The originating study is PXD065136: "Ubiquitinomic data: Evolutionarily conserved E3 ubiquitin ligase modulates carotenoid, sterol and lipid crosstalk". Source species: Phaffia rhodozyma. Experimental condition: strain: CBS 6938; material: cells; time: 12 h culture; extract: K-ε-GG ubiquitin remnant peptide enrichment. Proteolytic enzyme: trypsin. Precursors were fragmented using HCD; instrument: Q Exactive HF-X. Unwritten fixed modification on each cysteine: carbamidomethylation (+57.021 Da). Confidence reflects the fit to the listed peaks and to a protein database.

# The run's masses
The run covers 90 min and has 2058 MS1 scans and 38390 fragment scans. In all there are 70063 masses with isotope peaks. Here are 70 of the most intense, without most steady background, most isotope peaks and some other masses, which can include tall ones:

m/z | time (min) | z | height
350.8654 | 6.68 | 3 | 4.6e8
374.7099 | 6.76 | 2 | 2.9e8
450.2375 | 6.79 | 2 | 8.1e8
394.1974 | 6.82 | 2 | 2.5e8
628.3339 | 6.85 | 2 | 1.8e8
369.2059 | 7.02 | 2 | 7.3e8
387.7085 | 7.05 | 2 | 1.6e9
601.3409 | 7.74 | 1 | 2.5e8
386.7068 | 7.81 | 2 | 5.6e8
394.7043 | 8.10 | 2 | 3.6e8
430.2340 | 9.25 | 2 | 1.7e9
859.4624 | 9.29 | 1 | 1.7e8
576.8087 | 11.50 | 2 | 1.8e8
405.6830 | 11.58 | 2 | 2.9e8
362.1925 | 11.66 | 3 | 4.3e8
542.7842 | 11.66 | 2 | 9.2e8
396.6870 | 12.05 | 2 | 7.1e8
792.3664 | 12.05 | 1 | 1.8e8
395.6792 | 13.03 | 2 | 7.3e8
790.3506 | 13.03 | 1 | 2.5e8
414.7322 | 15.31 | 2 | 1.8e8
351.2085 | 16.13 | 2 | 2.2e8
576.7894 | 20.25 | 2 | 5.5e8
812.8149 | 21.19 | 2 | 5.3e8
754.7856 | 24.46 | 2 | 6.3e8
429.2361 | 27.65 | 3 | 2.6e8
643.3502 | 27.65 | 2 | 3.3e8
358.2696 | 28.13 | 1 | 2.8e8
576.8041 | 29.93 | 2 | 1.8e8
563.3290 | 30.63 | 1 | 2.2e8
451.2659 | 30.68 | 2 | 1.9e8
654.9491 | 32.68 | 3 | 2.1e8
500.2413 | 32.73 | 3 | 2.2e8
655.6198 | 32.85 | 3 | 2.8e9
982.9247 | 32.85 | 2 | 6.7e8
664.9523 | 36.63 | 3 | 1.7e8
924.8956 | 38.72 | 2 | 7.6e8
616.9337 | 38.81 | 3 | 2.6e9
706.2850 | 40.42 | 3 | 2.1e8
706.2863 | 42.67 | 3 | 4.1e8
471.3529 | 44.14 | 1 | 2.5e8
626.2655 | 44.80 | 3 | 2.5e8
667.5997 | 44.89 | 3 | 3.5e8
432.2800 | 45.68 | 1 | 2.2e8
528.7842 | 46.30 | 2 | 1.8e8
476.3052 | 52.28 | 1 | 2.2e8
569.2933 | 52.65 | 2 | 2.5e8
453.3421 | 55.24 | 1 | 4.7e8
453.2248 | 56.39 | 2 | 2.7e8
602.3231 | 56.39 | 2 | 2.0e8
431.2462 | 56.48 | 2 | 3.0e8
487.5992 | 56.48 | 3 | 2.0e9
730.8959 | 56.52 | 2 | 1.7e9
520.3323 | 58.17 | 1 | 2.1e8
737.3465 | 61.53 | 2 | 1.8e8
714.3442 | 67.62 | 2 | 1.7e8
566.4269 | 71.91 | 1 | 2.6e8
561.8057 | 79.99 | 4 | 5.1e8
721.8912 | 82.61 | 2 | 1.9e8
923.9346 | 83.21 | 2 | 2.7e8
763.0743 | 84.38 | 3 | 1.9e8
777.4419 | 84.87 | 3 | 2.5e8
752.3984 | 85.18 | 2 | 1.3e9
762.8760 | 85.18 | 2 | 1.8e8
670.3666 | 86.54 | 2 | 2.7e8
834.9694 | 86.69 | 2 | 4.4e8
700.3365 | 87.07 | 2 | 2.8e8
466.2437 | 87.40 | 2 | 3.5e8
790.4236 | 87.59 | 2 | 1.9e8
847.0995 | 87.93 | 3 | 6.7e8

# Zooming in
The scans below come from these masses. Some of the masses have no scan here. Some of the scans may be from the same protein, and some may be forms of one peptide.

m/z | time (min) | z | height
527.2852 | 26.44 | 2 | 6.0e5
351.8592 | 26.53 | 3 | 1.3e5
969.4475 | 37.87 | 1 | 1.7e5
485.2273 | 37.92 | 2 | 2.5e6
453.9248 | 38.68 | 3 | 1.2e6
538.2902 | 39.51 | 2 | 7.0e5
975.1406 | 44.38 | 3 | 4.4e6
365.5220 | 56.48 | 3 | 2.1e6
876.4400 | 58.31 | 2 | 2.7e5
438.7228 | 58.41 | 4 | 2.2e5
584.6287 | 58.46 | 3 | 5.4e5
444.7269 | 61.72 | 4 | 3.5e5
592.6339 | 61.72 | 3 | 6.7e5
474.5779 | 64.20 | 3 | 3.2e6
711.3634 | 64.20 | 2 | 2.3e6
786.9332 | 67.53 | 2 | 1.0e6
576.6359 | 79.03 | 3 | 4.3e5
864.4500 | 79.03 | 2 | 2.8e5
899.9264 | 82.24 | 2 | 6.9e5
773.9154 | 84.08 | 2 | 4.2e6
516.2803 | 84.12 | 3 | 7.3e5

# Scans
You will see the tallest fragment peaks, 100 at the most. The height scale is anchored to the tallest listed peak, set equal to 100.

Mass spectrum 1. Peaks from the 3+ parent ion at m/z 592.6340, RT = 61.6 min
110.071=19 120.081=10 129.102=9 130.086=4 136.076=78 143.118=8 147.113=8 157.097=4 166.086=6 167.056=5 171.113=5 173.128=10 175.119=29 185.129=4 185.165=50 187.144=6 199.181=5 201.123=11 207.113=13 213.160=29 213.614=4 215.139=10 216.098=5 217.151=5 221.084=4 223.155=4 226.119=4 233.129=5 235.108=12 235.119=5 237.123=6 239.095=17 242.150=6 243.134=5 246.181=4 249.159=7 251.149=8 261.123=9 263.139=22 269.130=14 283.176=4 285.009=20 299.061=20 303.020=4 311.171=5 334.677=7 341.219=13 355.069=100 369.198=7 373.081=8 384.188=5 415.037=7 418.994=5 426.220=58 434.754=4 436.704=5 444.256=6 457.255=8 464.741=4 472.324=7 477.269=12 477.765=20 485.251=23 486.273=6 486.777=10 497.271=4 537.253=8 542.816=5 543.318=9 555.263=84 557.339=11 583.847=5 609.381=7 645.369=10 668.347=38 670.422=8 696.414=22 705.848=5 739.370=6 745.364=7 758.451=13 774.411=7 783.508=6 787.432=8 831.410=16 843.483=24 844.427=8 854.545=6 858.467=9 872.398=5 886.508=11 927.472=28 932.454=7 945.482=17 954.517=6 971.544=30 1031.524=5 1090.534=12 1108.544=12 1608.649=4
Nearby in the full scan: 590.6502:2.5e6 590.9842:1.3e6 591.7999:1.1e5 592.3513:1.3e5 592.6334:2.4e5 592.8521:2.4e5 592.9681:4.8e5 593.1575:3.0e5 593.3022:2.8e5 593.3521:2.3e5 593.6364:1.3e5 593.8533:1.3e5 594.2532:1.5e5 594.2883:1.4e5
Peptide candidates:
* AYIHPYVTYIEGGHR, probability 99%
From: Cpii coat sec24 protein (A0A0F7SHF1, Phaffia rhodozyma)
What each peak is: y5 (555.26); imm Y (136.08); y4 (426.22); y6 (668.35); y1 (175.12); b8-18 (927.47); b4 (485.25); imm H (110.07); b8 (945.48); y7 (831.41); y5-18^2+ (269.13); a2 (207.11); b9-18 (1090.53); b9 (1108.54); b2 (235.11); int. VTYI (477.27); y5-18 (537.25); b7 (844.43); a4 (457.26); b6 (745.36); y8 (932.45); y3 (369.20); y6^2+ (334.68); y12-18^2+ (705.85); y9 (1031.52); y4^2+ (213.61)

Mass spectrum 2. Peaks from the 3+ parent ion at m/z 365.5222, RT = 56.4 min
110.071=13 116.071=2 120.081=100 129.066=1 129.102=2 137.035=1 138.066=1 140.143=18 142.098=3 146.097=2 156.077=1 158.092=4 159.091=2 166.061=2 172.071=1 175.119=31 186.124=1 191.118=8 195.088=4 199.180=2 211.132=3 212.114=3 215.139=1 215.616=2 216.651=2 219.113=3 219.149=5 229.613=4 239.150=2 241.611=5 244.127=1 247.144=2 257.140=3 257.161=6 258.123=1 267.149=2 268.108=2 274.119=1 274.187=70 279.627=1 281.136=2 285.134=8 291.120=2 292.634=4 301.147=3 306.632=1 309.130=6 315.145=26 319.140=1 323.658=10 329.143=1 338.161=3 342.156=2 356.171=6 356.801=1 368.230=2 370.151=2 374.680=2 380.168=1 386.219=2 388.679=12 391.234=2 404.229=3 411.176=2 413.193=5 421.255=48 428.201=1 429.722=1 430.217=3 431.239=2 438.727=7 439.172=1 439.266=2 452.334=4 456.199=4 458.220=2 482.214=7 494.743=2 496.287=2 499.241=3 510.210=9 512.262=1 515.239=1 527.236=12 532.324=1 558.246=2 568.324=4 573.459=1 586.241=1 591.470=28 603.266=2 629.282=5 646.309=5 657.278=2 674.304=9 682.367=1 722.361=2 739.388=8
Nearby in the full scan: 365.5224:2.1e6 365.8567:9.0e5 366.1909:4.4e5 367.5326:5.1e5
Peptide candidates:
* AFHGNFFVR, probability 99%
From: Cpii coat sec24 protein (A0A0F7SHF1, Phaffia rhodozyma)
What each peak is: imm F (120.08); y2 (274.19); y3 (421.26); y1 (175.12); imm H (110.07); b5 (527.24); b5-17 (510.21); b6 (674.30); a2 (191.12); y6 (739.39); int. FH (285.13); y7^2+ (438.73); y2-17 (257.16); int. HGN (309.13); b3 (356.17); b4 (413.19); int. FV-28 (219.15); a6 (646.31); y4 (568.32); int. FHGN (456.20); y1-17 (158.09); int. HG (195.09); b2 (219.11); a5 (499.24); b3-18 (338.16); y7-17^2+ (430.22); y3^2+ (211.13); y3-17 (404.23); int. FH-28 (257.14); y6-17 (722.36); b6-17 (657.28); int. FHG (342.16); int. FV (247.14); int. GN (172.07); b6-17^2+ (329.14); int. GNF (319.14); y8^2+ (512.26); y5 (682.37)

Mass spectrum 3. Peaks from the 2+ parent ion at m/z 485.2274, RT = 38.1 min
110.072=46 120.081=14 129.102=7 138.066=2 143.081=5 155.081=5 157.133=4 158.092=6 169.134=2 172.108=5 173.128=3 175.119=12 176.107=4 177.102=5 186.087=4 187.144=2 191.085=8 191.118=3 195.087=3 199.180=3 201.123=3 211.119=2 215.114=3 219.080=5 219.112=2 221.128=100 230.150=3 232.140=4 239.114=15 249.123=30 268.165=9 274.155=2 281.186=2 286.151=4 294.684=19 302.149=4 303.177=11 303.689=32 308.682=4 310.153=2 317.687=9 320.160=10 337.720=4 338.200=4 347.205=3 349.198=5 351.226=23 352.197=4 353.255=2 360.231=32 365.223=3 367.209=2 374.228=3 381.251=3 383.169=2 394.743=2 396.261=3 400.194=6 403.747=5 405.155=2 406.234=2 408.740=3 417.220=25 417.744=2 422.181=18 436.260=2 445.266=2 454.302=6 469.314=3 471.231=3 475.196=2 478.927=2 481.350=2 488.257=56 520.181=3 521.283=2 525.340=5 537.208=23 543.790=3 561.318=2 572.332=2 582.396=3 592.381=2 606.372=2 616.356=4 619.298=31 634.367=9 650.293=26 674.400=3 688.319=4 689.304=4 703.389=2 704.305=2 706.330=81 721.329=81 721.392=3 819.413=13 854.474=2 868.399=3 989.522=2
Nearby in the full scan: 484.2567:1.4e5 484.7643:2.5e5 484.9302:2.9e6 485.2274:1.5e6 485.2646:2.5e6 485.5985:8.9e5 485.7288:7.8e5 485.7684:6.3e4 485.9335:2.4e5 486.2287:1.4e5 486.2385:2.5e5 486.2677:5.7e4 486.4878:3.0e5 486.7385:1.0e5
Peptide candidates:
* TFAIDCSR, probability 99%
From: Cpii coat sec24 protein (A0A0F7SHF1, Phaffia rhodozyma)
What each peak is: a2 (221.13); y6 (721.33); b2 (249.12); y5 (650.29); y4 (537.21); y3 (422.18); imm F (120.08); y1 (175.12); b3 (320.16); y1-17 (158.09); b3-18 (302.15); y4-17 (520.18); y7 (868.40); y6-17 (704.31); y3-17 (405.16)
Likely co-fragmented peptide: HTKPGLLSMANAGR [z=3] - y2 (232.14); b2 (239.11); y3 (303.18); b3 (367.21); y4 (417.22); y5 (488.26); b5 (521.28); y6 (619.30); b6 (634.37); y7 (706.33); y8 (819.41); y10 (989.52)

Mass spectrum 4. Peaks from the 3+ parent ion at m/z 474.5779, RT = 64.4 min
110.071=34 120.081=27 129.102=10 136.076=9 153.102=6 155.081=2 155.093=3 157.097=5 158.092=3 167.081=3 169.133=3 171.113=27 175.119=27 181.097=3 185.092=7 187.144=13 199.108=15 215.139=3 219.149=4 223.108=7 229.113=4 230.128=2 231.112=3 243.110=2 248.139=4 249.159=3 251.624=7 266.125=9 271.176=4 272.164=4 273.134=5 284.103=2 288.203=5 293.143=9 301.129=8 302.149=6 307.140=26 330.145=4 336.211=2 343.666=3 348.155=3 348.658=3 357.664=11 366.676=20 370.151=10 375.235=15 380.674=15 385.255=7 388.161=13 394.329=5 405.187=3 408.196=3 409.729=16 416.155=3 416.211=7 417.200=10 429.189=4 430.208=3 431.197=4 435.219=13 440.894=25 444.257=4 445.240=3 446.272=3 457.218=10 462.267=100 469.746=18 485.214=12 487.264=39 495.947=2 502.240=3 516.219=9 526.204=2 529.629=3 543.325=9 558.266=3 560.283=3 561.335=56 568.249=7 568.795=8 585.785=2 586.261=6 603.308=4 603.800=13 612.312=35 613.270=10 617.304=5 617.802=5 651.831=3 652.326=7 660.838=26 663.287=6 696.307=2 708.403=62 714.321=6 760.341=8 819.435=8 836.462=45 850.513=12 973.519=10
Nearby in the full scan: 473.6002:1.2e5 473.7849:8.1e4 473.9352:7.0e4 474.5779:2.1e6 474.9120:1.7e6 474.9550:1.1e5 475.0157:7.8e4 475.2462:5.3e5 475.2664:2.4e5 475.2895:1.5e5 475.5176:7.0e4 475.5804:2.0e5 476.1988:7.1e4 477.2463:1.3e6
Peptide candidates:
* TPSYHQFVSSLR, probability 99%
From: Cpii coat sec24 protein (A0A0F7SHF1, Phaffia rhodozyma)
What each peak is: y4 (462.27); y6 (708.40); y5 (561.34); y7 (836.46); y8^2+ (487.26); y10^2+ (612.31); imm H (110.07); a2 (171.11); y1 (175.12); imm F (120.08); y11^2+ (660.84); y11^3+ (440.89); y7-18^2+ (409.73); y3 (375.24); b2 (199.11); int. SYH (388.16); y10-17^2+ (603.80); int. PSYH (485.21); b6^2+ (357.66); y8 (973.52); int. PSYHQ (613.27); int. SYH-18 (370.15); int. HQ (266.13); int. SYHQ (516.22); imm Y (136.08); y5-18 (543.33); int. YH (301.13); y7-17 (819.44); y9^2+ (568.80); int. PSYHQF (760.34); b5-18 (568.25); int. PS (185.09); y11-17^2+ (652.33); b5 (586.26); b6 (714.32); y2 (288.20); int. YH-28 (273.13); int. PS-28 (157.10); y2-17 (271.18); int. YHQ (429.19); b7^2+ (431.20); y5-18^2+ (272.16); int. PSY-18 (330.15); y10-18^2+ (603.31); y4-18 (444.26); y1-17 (158.09); b2-18 (181.10); b6-18^2+ (348.66); a5 (558.27); y4-17 (445.24); int. PSY (348.16); y9-17^2+ (560.28); int. PS-18 (167.08); y11-18^2+ (651.83); b6-18 (696.31)

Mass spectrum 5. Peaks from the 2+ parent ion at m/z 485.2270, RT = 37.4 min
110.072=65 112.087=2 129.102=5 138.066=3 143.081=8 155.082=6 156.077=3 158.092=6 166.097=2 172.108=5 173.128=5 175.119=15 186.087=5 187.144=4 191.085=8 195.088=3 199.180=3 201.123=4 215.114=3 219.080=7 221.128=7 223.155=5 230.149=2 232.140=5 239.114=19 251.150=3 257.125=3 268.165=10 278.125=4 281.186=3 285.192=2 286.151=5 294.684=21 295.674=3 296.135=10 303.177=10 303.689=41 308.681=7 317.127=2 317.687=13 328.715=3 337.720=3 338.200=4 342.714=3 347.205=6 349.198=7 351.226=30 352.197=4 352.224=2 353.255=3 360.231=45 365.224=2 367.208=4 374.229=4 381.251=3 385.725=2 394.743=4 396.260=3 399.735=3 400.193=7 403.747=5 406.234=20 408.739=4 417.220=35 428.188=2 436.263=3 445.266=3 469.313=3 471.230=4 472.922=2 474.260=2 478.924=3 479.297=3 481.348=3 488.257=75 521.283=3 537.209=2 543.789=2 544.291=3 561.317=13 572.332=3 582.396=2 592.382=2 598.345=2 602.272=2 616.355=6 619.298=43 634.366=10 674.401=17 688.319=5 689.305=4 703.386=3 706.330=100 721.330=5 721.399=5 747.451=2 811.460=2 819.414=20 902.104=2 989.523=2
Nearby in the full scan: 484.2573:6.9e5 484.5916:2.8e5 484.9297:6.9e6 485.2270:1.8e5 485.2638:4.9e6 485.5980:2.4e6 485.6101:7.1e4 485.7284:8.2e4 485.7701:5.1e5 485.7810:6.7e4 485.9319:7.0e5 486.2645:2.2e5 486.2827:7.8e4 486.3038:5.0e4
Same precursor as scan 3. Recurring here: scan 3's y1, y4 and y6.
Peptide candidates:
* TFAIDCSR, probability 85%
From: Cpii coat sec24 protein (A0A0F7SHF1, Phaffia rhodozyma)
What each peak is: y1 (175.12); a2 (221.13); y1-17 (158.09); y6 (721.33); y4 (537.21); imm R-17 (112.09)
Likely co-fragmented peptide: HTKPGLLSMANAGR [z=3] - y2 (232.14); b2 (239.11); y3 (303.18); b3 (367.21); y4 (417.22); y5 (488.26); b5 (521.28); y6 (619.30); b6 (634.37); y7 (706.33); b7 (747.45); y8 (819.41); y10 (989.52)

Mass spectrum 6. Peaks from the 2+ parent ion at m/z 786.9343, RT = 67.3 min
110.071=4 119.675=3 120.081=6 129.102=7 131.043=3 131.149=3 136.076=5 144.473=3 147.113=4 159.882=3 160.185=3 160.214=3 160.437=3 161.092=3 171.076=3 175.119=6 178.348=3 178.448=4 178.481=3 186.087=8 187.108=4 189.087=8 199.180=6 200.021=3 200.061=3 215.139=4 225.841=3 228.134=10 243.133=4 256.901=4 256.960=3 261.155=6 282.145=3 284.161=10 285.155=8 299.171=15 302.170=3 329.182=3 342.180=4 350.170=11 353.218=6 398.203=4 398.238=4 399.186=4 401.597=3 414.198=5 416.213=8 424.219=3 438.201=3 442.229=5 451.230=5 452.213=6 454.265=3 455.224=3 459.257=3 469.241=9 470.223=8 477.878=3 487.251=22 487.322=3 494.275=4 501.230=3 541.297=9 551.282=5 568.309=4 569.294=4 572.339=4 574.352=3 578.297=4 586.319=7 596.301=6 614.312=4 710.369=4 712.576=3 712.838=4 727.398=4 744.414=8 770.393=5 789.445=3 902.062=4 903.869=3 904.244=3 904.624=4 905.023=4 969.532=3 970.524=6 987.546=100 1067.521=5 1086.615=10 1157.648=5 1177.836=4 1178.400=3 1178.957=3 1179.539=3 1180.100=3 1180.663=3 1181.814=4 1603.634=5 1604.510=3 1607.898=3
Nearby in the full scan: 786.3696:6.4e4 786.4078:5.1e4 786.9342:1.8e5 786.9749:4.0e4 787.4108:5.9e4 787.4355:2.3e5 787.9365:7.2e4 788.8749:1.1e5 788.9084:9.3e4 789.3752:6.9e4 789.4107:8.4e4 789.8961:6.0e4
Peptide candidates:
* STLNAVPTTNSLLNK, probability 99%
From: Cpii coat sec24 protein (A0A0F7SHF1, Phaffia rhodozyma)
What each peak is: y9 (987.55); b5 (487.25); int. LNA (299.17); b3-18 (284.16); y10 (1086.62); int. LN (228.13); b5-18 (469.24); b5-17 (470.22); int. NA (186.09); int. NAV (285.16); b4 (416.21); b2 (189.09); y1-18 (129.10); b6 (586.32); y2 (261.16); y9-17 (970.52); y11 (1157.65); int. PTTN (414.20); b6-17 (569.29); int. TL (215.14); b4-17 (399.19); int. LNAV (398.24); int. PTTNSL (614.31); b6-18 (568.31); b4-18 (398.20); y1 (147.11); y9^2+ (494.28); y5 (574.35); int. TLN (329.18); a2 (161.09); b2-18 (171.08); a5 (459.26); y9-18 (969.53); y7 (789.45); y4 (487.32); b3 (302.17); int. PTTNS (501.23)

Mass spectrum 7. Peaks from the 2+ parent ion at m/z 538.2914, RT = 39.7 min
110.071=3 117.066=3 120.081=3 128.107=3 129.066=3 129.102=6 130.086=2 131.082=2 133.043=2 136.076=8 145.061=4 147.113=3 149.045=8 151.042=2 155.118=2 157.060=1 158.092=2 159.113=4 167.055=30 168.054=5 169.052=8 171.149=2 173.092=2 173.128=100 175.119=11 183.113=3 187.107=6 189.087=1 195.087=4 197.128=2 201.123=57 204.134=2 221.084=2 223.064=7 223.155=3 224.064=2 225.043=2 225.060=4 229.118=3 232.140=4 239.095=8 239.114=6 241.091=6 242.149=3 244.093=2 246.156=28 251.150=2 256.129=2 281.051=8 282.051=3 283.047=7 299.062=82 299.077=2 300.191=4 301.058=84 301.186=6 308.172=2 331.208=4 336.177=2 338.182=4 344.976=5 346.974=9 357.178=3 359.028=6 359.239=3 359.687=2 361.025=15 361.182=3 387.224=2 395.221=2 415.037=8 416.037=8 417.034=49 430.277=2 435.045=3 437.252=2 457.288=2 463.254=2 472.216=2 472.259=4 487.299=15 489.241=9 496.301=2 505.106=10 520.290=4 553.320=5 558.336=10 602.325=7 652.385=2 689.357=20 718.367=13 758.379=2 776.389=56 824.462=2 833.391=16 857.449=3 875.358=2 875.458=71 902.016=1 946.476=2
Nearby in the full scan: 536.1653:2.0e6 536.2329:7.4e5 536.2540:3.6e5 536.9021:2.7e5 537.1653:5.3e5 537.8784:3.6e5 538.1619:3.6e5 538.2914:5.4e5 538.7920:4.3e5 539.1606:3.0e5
Peptide candidates:
* TVVSSLQDAR, probability 99%
From: Cpii coat sec24 protein (A0A0F7SHF1, Phaffia rhodozyma)
What each peak is: a2 (173.13); y8 (875.46); b2 (201.12); y7 (776.39); y2 (246.16); y6 (689.36); y1 (175.12); y4 (489.24); y5 (602.33); b3 (300.19); int. LQD (357.18); y8-18 (857.45); y3 (361.18); b2-18 (183.11); y7-18 (758.38); y6-18^2+ (336.18); b4 (387.22); y4-17 (472.22); y1-17 (158.09)

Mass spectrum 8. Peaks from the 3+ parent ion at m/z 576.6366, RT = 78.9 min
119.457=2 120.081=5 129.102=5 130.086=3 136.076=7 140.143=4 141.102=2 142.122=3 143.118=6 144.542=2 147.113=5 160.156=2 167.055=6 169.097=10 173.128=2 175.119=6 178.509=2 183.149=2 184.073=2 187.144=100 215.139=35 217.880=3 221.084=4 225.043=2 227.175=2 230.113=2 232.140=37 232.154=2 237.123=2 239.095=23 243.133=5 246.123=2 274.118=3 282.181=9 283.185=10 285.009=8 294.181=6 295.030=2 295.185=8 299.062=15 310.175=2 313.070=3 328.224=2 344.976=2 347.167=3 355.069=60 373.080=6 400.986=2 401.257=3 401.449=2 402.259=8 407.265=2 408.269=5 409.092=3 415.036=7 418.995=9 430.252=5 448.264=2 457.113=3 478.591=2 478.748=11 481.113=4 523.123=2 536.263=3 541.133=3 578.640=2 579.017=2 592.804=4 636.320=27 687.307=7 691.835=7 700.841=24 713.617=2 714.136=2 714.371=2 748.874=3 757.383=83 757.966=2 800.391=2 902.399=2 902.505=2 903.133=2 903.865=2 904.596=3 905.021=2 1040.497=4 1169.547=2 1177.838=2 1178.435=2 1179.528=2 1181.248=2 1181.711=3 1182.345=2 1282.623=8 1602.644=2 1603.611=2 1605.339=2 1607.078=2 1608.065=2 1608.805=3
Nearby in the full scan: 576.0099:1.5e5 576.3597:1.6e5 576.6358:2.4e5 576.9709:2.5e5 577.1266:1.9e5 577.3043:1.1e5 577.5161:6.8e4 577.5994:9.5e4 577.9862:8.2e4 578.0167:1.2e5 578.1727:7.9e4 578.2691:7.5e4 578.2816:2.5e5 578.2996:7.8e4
Peptide candidates:
* TILESLDRLPNEDGR, probability 99%
From: Cpii coat sec24 protein (A0A0F7SHF1, Phaffia rhodozyma)
What each peak is: a2 (187.14); y13^2+ (757.38); y2 (232.14); b2 (215.14); y11^2+ (636.32); y12^2+ (700.84); y8^2+ (478.75); y6 (687.31); y12-18^2+ (691.84); y1 (175.12); int. LE (243.13); y10^2+ (592.80); y3 (347.17); y9^2+ (536.26); int. IL (227.18); y7 (800.39); b3 (328.22)

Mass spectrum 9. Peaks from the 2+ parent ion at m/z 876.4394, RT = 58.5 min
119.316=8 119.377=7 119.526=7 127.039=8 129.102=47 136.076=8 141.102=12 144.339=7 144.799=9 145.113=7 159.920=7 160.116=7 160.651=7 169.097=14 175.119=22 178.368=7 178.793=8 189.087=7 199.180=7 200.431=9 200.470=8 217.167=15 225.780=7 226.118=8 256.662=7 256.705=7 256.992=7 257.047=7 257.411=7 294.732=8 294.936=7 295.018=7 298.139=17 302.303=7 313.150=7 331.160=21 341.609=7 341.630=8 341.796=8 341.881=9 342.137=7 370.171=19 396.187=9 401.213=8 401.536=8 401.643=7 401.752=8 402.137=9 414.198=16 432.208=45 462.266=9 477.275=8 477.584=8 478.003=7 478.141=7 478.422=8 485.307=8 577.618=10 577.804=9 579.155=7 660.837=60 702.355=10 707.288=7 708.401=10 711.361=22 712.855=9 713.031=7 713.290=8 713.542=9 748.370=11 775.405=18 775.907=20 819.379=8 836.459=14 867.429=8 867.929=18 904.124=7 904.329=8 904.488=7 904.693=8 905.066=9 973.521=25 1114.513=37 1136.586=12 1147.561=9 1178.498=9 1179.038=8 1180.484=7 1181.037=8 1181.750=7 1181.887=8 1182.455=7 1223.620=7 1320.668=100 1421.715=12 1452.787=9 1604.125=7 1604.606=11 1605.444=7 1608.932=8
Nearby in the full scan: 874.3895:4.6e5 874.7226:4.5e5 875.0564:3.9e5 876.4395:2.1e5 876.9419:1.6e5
Relative to scan 4, this peptide measures about 330.15 Da heavier. Recurring here: that scan's y1, y4, y6, y7, y8 and y11^2+.
Peptide candidates:
* SDKTPSYHQFVSSLR, probability 99%
From: Cpii coat sec24 protein (A0A0F7SHF1, Phaffia rhodozyma)
What each peak is: y11 (1320.67); y11^2+ (660.84); b4 (432.21); y8 (973.52); y1 (175.12); y12^2+ (711.36); b3 (331.16); y13^2+ iso1 (775.91); precursor-17^2+ (867.93); y13^2+ (775.41); b4-18 (414.20); y7 (836.46); y12 (1421.72); y9 (1136.59); y6 (708.40); y12-18^2+ (702.36); y4 (462.27); imm Y (136.08); precursor-18^2+ (867.43); y10 (1223.62); b3-18 (313.15)

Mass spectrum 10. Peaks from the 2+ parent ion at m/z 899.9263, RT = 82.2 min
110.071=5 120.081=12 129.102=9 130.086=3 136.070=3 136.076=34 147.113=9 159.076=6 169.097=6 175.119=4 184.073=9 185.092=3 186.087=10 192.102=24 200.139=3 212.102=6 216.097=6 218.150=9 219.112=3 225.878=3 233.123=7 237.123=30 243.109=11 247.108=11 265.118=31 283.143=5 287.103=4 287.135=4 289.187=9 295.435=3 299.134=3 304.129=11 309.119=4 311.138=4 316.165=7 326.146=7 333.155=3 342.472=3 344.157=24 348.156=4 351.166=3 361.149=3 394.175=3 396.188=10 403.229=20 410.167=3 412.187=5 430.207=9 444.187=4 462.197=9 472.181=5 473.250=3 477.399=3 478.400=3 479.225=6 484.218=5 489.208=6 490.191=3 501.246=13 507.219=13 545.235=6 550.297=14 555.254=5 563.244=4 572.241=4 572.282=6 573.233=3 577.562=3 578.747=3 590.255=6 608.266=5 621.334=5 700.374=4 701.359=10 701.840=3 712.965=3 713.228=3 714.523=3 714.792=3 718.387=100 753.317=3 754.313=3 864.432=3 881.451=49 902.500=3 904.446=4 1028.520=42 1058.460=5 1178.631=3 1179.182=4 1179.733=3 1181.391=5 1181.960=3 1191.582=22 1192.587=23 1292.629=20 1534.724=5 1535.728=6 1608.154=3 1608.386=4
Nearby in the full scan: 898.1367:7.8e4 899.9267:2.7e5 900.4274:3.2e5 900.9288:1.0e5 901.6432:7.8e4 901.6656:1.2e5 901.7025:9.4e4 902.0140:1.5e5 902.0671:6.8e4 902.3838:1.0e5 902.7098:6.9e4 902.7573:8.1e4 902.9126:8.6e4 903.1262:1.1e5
Peptide candidates:
* YTGGQTYFYPAFNAAK, probability 99%
From: Cpii coat sec24 protein (A0A0F7SHF1, Phaffia rhodozyma)
What each peak is: y7 (718.39); y8 (881.45); y9 (1028.52); imm Y (136.08); b2 (265.12); a2 (237.12); int. TGGQ (344.16); y10 iso1 (1192.59); y10 (1191.58); y11 (1292.63); y4 (403.23); y5 (550.30); int. PAFNA (501.25); b5 (507.22); imm F (120.08); b2-18 (247.11); int. GGQ (243.11); b3-18 (304.13); int. GQ (186.09); y7-17 (701.36); y3 (289.19); int. PAFN (430.21); y1 (147.11); y1-18 (129.10); y2 (218.15); int. PAF (316.17); b6-18 (590.26); y14 iso1 (1535.73); b5-18 (489.21); int. PA (169.10); a5 (479.23); int. TG (159.08); int. PAFNAA (572.28); int. TGG (216.10); int. YF-28 (283.14); b6 (608.27); y14 (1534.72); y6 (621.33); int. TYF (412.19); int. YF (311.14); int. GQT (287.14); y2-18 (200.14); b4-18 (361.15); y1-17 (130.09); int. TYF-18 (394.18); b5-17 (490.19); y12-18^2+ (701.84); y8-17 (864.43); b7-18 (753.32); int. AF (219.11); int. AFN (333.16)

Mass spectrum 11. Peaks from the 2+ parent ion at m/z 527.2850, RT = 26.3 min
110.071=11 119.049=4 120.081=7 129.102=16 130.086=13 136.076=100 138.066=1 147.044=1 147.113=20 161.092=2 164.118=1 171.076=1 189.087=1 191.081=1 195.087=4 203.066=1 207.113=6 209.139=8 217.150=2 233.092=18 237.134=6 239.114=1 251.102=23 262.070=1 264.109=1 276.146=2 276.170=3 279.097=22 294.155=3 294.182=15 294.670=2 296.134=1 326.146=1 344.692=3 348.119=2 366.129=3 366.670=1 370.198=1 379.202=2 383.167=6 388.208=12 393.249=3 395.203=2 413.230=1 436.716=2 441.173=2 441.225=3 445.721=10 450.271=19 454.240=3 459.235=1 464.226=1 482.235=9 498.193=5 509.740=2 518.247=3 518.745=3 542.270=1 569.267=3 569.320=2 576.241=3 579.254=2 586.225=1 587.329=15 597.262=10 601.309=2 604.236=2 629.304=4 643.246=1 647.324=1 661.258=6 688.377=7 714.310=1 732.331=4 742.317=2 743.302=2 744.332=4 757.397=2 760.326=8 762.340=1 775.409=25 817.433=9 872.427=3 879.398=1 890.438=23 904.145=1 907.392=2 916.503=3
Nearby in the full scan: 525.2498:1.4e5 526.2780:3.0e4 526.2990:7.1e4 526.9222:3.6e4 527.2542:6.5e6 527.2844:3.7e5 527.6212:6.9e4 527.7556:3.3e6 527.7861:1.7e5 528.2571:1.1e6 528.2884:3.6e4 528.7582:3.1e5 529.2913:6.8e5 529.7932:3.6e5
Peptide candidates:
* HVGLLACQR, probability 90%
From: Predicted metal-dependent hydrolase, contains AlaS domain (A0A0F7SJQ5, Phaffia rhodozyma)
What each peak is: imm H (110.07); y7 (817.43); a2 (209.14); b2 (237.13); b3 (294.16); y8 (916.50); b3-18 (276.15); y5 (647.32)
Likely co-fragmented peptide: YDSTHGVFK [z=2] - y1 (147.11); b2 (279.10); y2 (294.18); b3 (366.13); y3 (393.25); y4 (450.27); y5 (587.33); b5 (604.24); b6 (661.26); y6 (688.38); b7 (760.33); y7 (775.41); y8 (890.44); b8 (907.39)

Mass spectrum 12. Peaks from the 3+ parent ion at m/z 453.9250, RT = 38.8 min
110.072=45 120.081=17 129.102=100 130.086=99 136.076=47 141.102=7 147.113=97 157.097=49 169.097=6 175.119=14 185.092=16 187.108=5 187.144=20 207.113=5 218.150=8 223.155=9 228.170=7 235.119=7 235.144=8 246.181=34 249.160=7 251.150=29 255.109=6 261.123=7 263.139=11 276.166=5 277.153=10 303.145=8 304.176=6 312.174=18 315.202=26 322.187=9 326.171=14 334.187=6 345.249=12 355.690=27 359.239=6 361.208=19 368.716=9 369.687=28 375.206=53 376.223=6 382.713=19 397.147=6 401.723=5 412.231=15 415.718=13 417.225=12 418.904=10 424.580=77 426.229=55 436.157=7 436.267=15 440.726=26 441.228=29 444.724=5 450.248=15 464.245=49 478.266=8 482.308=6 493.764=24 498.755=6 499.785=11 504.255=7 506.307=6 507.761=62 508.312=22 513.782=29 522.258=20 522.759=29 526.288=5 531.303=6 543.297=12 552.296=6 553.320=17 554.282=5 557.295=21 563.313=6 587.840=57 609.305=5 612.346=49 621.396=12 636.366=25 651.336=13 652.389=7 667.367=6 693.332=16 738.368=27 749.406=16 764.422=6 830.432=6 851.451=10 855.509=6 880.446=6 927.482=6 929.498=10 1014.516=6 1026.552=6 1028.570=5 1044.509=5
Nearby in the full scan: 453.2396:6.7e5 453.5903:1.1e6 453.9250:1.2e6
Peptide candidates:
* SPYRPHLYVVK isolated at M+1, probability 99%
From: Cpii coat sec24 protein (A0A0F7SHF1, Phaffia rhodozyma)
What each peak is: y1-18 (129.10); y1-17 (130.09); y1 (147.11); y10^3+ (424.58); b8^2+ (507.76); y9^2+ (587.84); b7^2+ (426.23); a2 (157.10); imm Y (136.08); imm H (110.07); y2 (246.18); int. HL (251.15); b6^2+ (369.69); b6 (738.37); y10^2+ (636.37); y4 (508.31); b9^2+ (557.30); b2 (185.09); int. PYRPH (651.34); y5 (621.40); y3 (345.25); b7-18^2+ (417.23); int. YV (263.14); b7 (851.45); int. LY (277.15); int. HL-28 (223.16); int. YV-28 (235.14); y2-18 (228.17); int. PY (261.12); b4 (504.26); int. PH (235.12); int. LY-28 (249.16); int. PYRPHL (764.42); b8 (1014.52); b8-18^2+ (498.76); y7 (855.51); y8^2+ (506.31); int. LYV (376.22); int. YRPH (554.28)

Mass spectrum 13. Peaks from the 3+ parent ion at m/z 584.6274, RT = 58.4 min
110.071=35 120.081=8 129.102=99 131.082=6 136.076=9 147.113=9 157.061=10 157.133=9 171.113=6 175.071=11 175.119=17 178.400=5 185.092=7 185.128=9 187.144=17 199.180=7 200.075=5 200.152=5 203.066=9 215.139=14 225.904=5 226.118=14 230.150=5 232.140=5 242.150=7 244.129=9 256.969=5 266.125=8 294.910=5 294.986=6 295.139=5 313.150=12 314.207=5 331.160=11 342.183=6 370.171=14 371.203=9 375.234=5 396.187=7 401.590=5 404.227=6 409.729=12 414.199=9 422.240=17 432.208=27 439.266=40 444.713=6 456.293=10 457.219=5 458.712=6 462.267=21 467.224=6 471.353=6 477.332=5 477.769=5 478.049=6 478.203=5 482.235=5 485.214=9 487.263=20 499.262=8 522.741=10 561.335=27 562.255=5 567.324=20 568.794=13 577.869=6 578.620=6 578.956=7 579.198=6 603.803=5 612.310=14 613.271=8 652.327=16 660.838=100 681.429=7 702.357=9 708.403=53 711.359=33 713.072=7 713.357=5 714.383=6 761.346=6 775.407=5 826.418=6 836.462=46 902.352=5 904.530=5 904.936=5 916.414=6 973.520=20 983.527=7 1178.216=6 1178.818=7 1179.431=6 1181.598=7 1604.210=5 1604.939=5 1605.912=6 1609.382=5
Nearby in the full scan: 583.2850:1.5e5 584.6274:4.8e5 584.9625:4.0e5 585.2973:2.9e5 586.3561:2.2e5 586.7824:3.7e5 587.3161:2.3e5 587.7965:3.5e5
Same neutral mass as scan 9, at another charge and at about the same time. Shared peaks include scan 9's y1, y4, y6, y7, y8, y11^2+, y12^2+ and y13^2+.
Peptide candidates:
* SDKTPSYHQFVSSLR, probability 99%
From: Cpii coat sec24 protein (A0A0F7SHF1, Phaffia rhodozyma)
What each peak is: y11^2+ (660.84); y6 (708.40); y7 (836.46); imm H (110.07); y12^2+ (711.36); b4 (432.21); y5 (561.34); y4 (462.27); y8 (973.52); y8^2+ (487.26); y1 (175.12); y11-17^2+ (652.33); y10^2+ (612.31); y9^2+ (568.79); y7-18^2+ (409.73); b3-18 (313.15); b3 (331.16); a2 (175.07); b9^2+ (522.74); imm Y (136.08); int. DK (244.13); y12-18^2+ (702.36); b4-18 (414.20); int. PSYH (485.21); b2 (203.07); imm F (120.08); int. HQ (266.13); int. PSYHQ (613.27); int. PS (185.09); precursor-17^3+ (578.96); b7-18 (761.35); b8 (916.41); precursor-18^3+ (578.62); b8^2+ (458.71); y13^2+ (775.41); y3 (375.23); int. KT (230.15); y10-17^2+ (603.80)

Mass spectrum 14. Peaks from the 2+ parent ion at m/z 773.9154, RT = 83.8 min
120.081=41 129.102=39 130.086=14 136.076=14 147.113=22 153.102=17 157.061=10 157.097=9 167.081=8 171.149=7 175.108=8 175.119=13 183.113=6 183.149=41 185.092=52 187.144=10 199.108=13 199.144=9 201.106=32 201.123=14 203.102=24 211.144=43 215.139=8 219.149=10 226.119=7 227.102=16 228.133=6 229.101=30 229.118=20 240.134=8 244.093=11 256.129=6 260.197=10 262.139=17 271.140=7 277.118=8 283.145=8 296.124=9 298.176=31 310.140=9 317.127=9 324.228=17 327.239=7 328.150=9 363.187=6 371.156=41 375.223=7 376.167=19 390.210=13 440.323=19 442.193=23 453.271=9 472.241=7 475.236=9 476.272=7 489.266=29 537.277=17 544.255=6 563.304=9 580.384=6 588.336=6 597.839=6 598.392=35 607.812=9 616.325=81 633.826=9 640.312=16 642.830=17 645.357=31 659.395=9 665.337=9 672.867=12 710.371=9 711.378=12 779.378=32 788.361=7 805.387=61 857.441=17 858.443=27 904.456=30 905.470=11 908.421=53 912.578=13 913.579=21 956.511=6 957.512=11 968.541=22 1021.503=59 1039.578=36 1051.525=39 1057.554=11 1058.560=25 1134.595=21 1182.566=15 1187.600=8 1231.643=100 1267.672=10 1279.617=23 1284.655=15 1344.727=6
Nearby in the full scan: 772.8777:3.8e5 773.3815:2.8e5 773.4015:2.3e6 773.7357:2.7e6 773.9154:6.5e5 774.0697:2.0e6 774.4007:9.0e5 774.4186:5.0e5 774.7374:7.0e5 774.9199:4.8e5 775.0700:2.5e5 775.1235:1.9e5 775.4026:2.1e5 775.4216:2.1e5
Peptide candidates:
* TTLPLLENQFSQR, probability 99%
From: Cpii coat sec24 protein (A0A0F7SHF1, Phaffia rhodozyma)
What each peak is: y10 (1231.64); y10^2+ (616.33); y8 (1021.50); y7 (908.42); b2-18 (185.09); imm F (120.08); y6 (779.38); b3-18 (298.18); b2 (203.10); y9 (1134.60); int. LPL (324.23); y4 (537.28); y3 (390.21); y1 (175.12); y11^2+ (672.87); y10-17^2+ (607.81); y5 (665.34); int. PLLE (453.27); a2 (175.11); y11 (1344.73)
Likely co-fragmented peptide: SSSPETVFFSSELK [z=2] - y1 (147.11); y2 (260.20); y4 (476.27); y5 (563.30); y6 (710.37); y7 (857.44); y8 (956.51); y9 (1057.55)

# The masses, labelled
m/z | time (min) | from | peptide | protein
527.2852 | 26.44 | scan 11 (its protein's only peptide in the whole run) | HVGLLACQR | Predicted metal-dependent hydrolase, contains AlaS domain (A0A0F7SJQ5) (rests on one peptide)
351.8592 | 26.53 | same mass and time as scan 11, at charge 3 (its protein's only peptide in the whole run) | HVGLLACQR | Predicted metal-dependent hydrolase, contains AlaS domain (A0A0F7SJQ5) (rests on one peptide)
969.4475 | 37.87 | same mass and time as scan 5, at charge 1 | TFAIDCSR | Cpii coat sec24 protein (A0A0F7SHF1)
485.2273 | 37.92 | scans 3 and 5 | TFAIDCSR | Cpii coat sec24 protein (A0A0F7SHF1)
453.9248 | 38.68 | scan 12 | SPYRPHLYVVK isolated at M+1 | Cpii coat sec24 protein (A0A0F7SHF1)
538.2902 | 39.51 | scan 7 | TVVSSLQDAR | Cpii coat sec24 protein (A0A0F7SHF1)
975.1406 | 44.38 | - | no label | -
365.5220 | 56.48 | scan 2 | AFHGNFFVR | Cpii coat sec24 protein (A0A0F7SHF1)
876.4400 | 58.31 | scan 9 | SDKTPSYHQFVSSLR | Cpii coat sec24 protein (A0A0F7SHF1)
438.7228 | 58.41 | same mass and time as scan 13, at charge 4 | SDKTPSYHQFVSSLR | Cpii coat sec24 protein (A0A0F7SHF1)
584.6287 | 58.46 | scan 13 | SDKTPSYHQFVSSLR | Cpii coat sec24 protein (A0A0F7SHF1)
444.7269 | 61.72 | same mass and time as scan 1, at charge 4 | AYIHPYVTYIEGGHR | Cpii coat sec24 protein (A0A0F7SHF1)
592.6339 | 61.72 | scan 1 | AYIHPYVTYIEGGHR | Cpii coat sec24 protein (A0A0F7SHF1)
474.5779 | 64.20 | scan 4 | TPSYHQFVSSLR | Cpii coat sec24 protein (A0A0F7SHF1)
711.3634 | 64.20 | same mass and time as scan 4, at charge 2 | TPSYHQFVSSLR | Cpii coat sec24 protein (A0A0F7SHF1)
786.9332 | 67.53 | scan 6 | STLNAVPTTNSLLNK | Cpii coat sec24 protein (A0A0F7SHF1)
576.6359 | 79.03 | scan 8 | TILESLDRLPNEDGR | Cpii coat sec24 protein (A0A0F7SHF1)
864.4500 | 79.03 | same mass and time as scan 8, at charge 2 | TILESLDRLPNEDGR | Cpii coat sec24 protein (A0A0F7SHF1)
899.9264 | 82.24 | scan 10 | YTGGQTYFYPAFNAAK | Cpii coat sec24 protein (A0A0F7SHF1)
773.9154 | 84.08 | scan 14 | TTLPLLENQFSQR | Cpii coat sec24 protein (A0A0F7SHF1)
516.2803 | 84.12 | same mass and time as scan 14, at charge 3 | TTLPLLENQFSQR | Cpii coat sec24 protein (A0A0F7SHF1)

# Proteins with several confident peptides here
- Scans 1, 2, 3, 4, 5, 6, 7, 8, 9, 10, 12, 13 and 14: 11 peptides of Cpii coat sec24 protein (A0A0F7SHF1, Phaffia rhodozyma). These scans cover residues 212-226, 264-278, 357-371, 506-513, 539-554, 591-599, 684-693, 853-865, 879-889 and 909-923 of its 930 residues.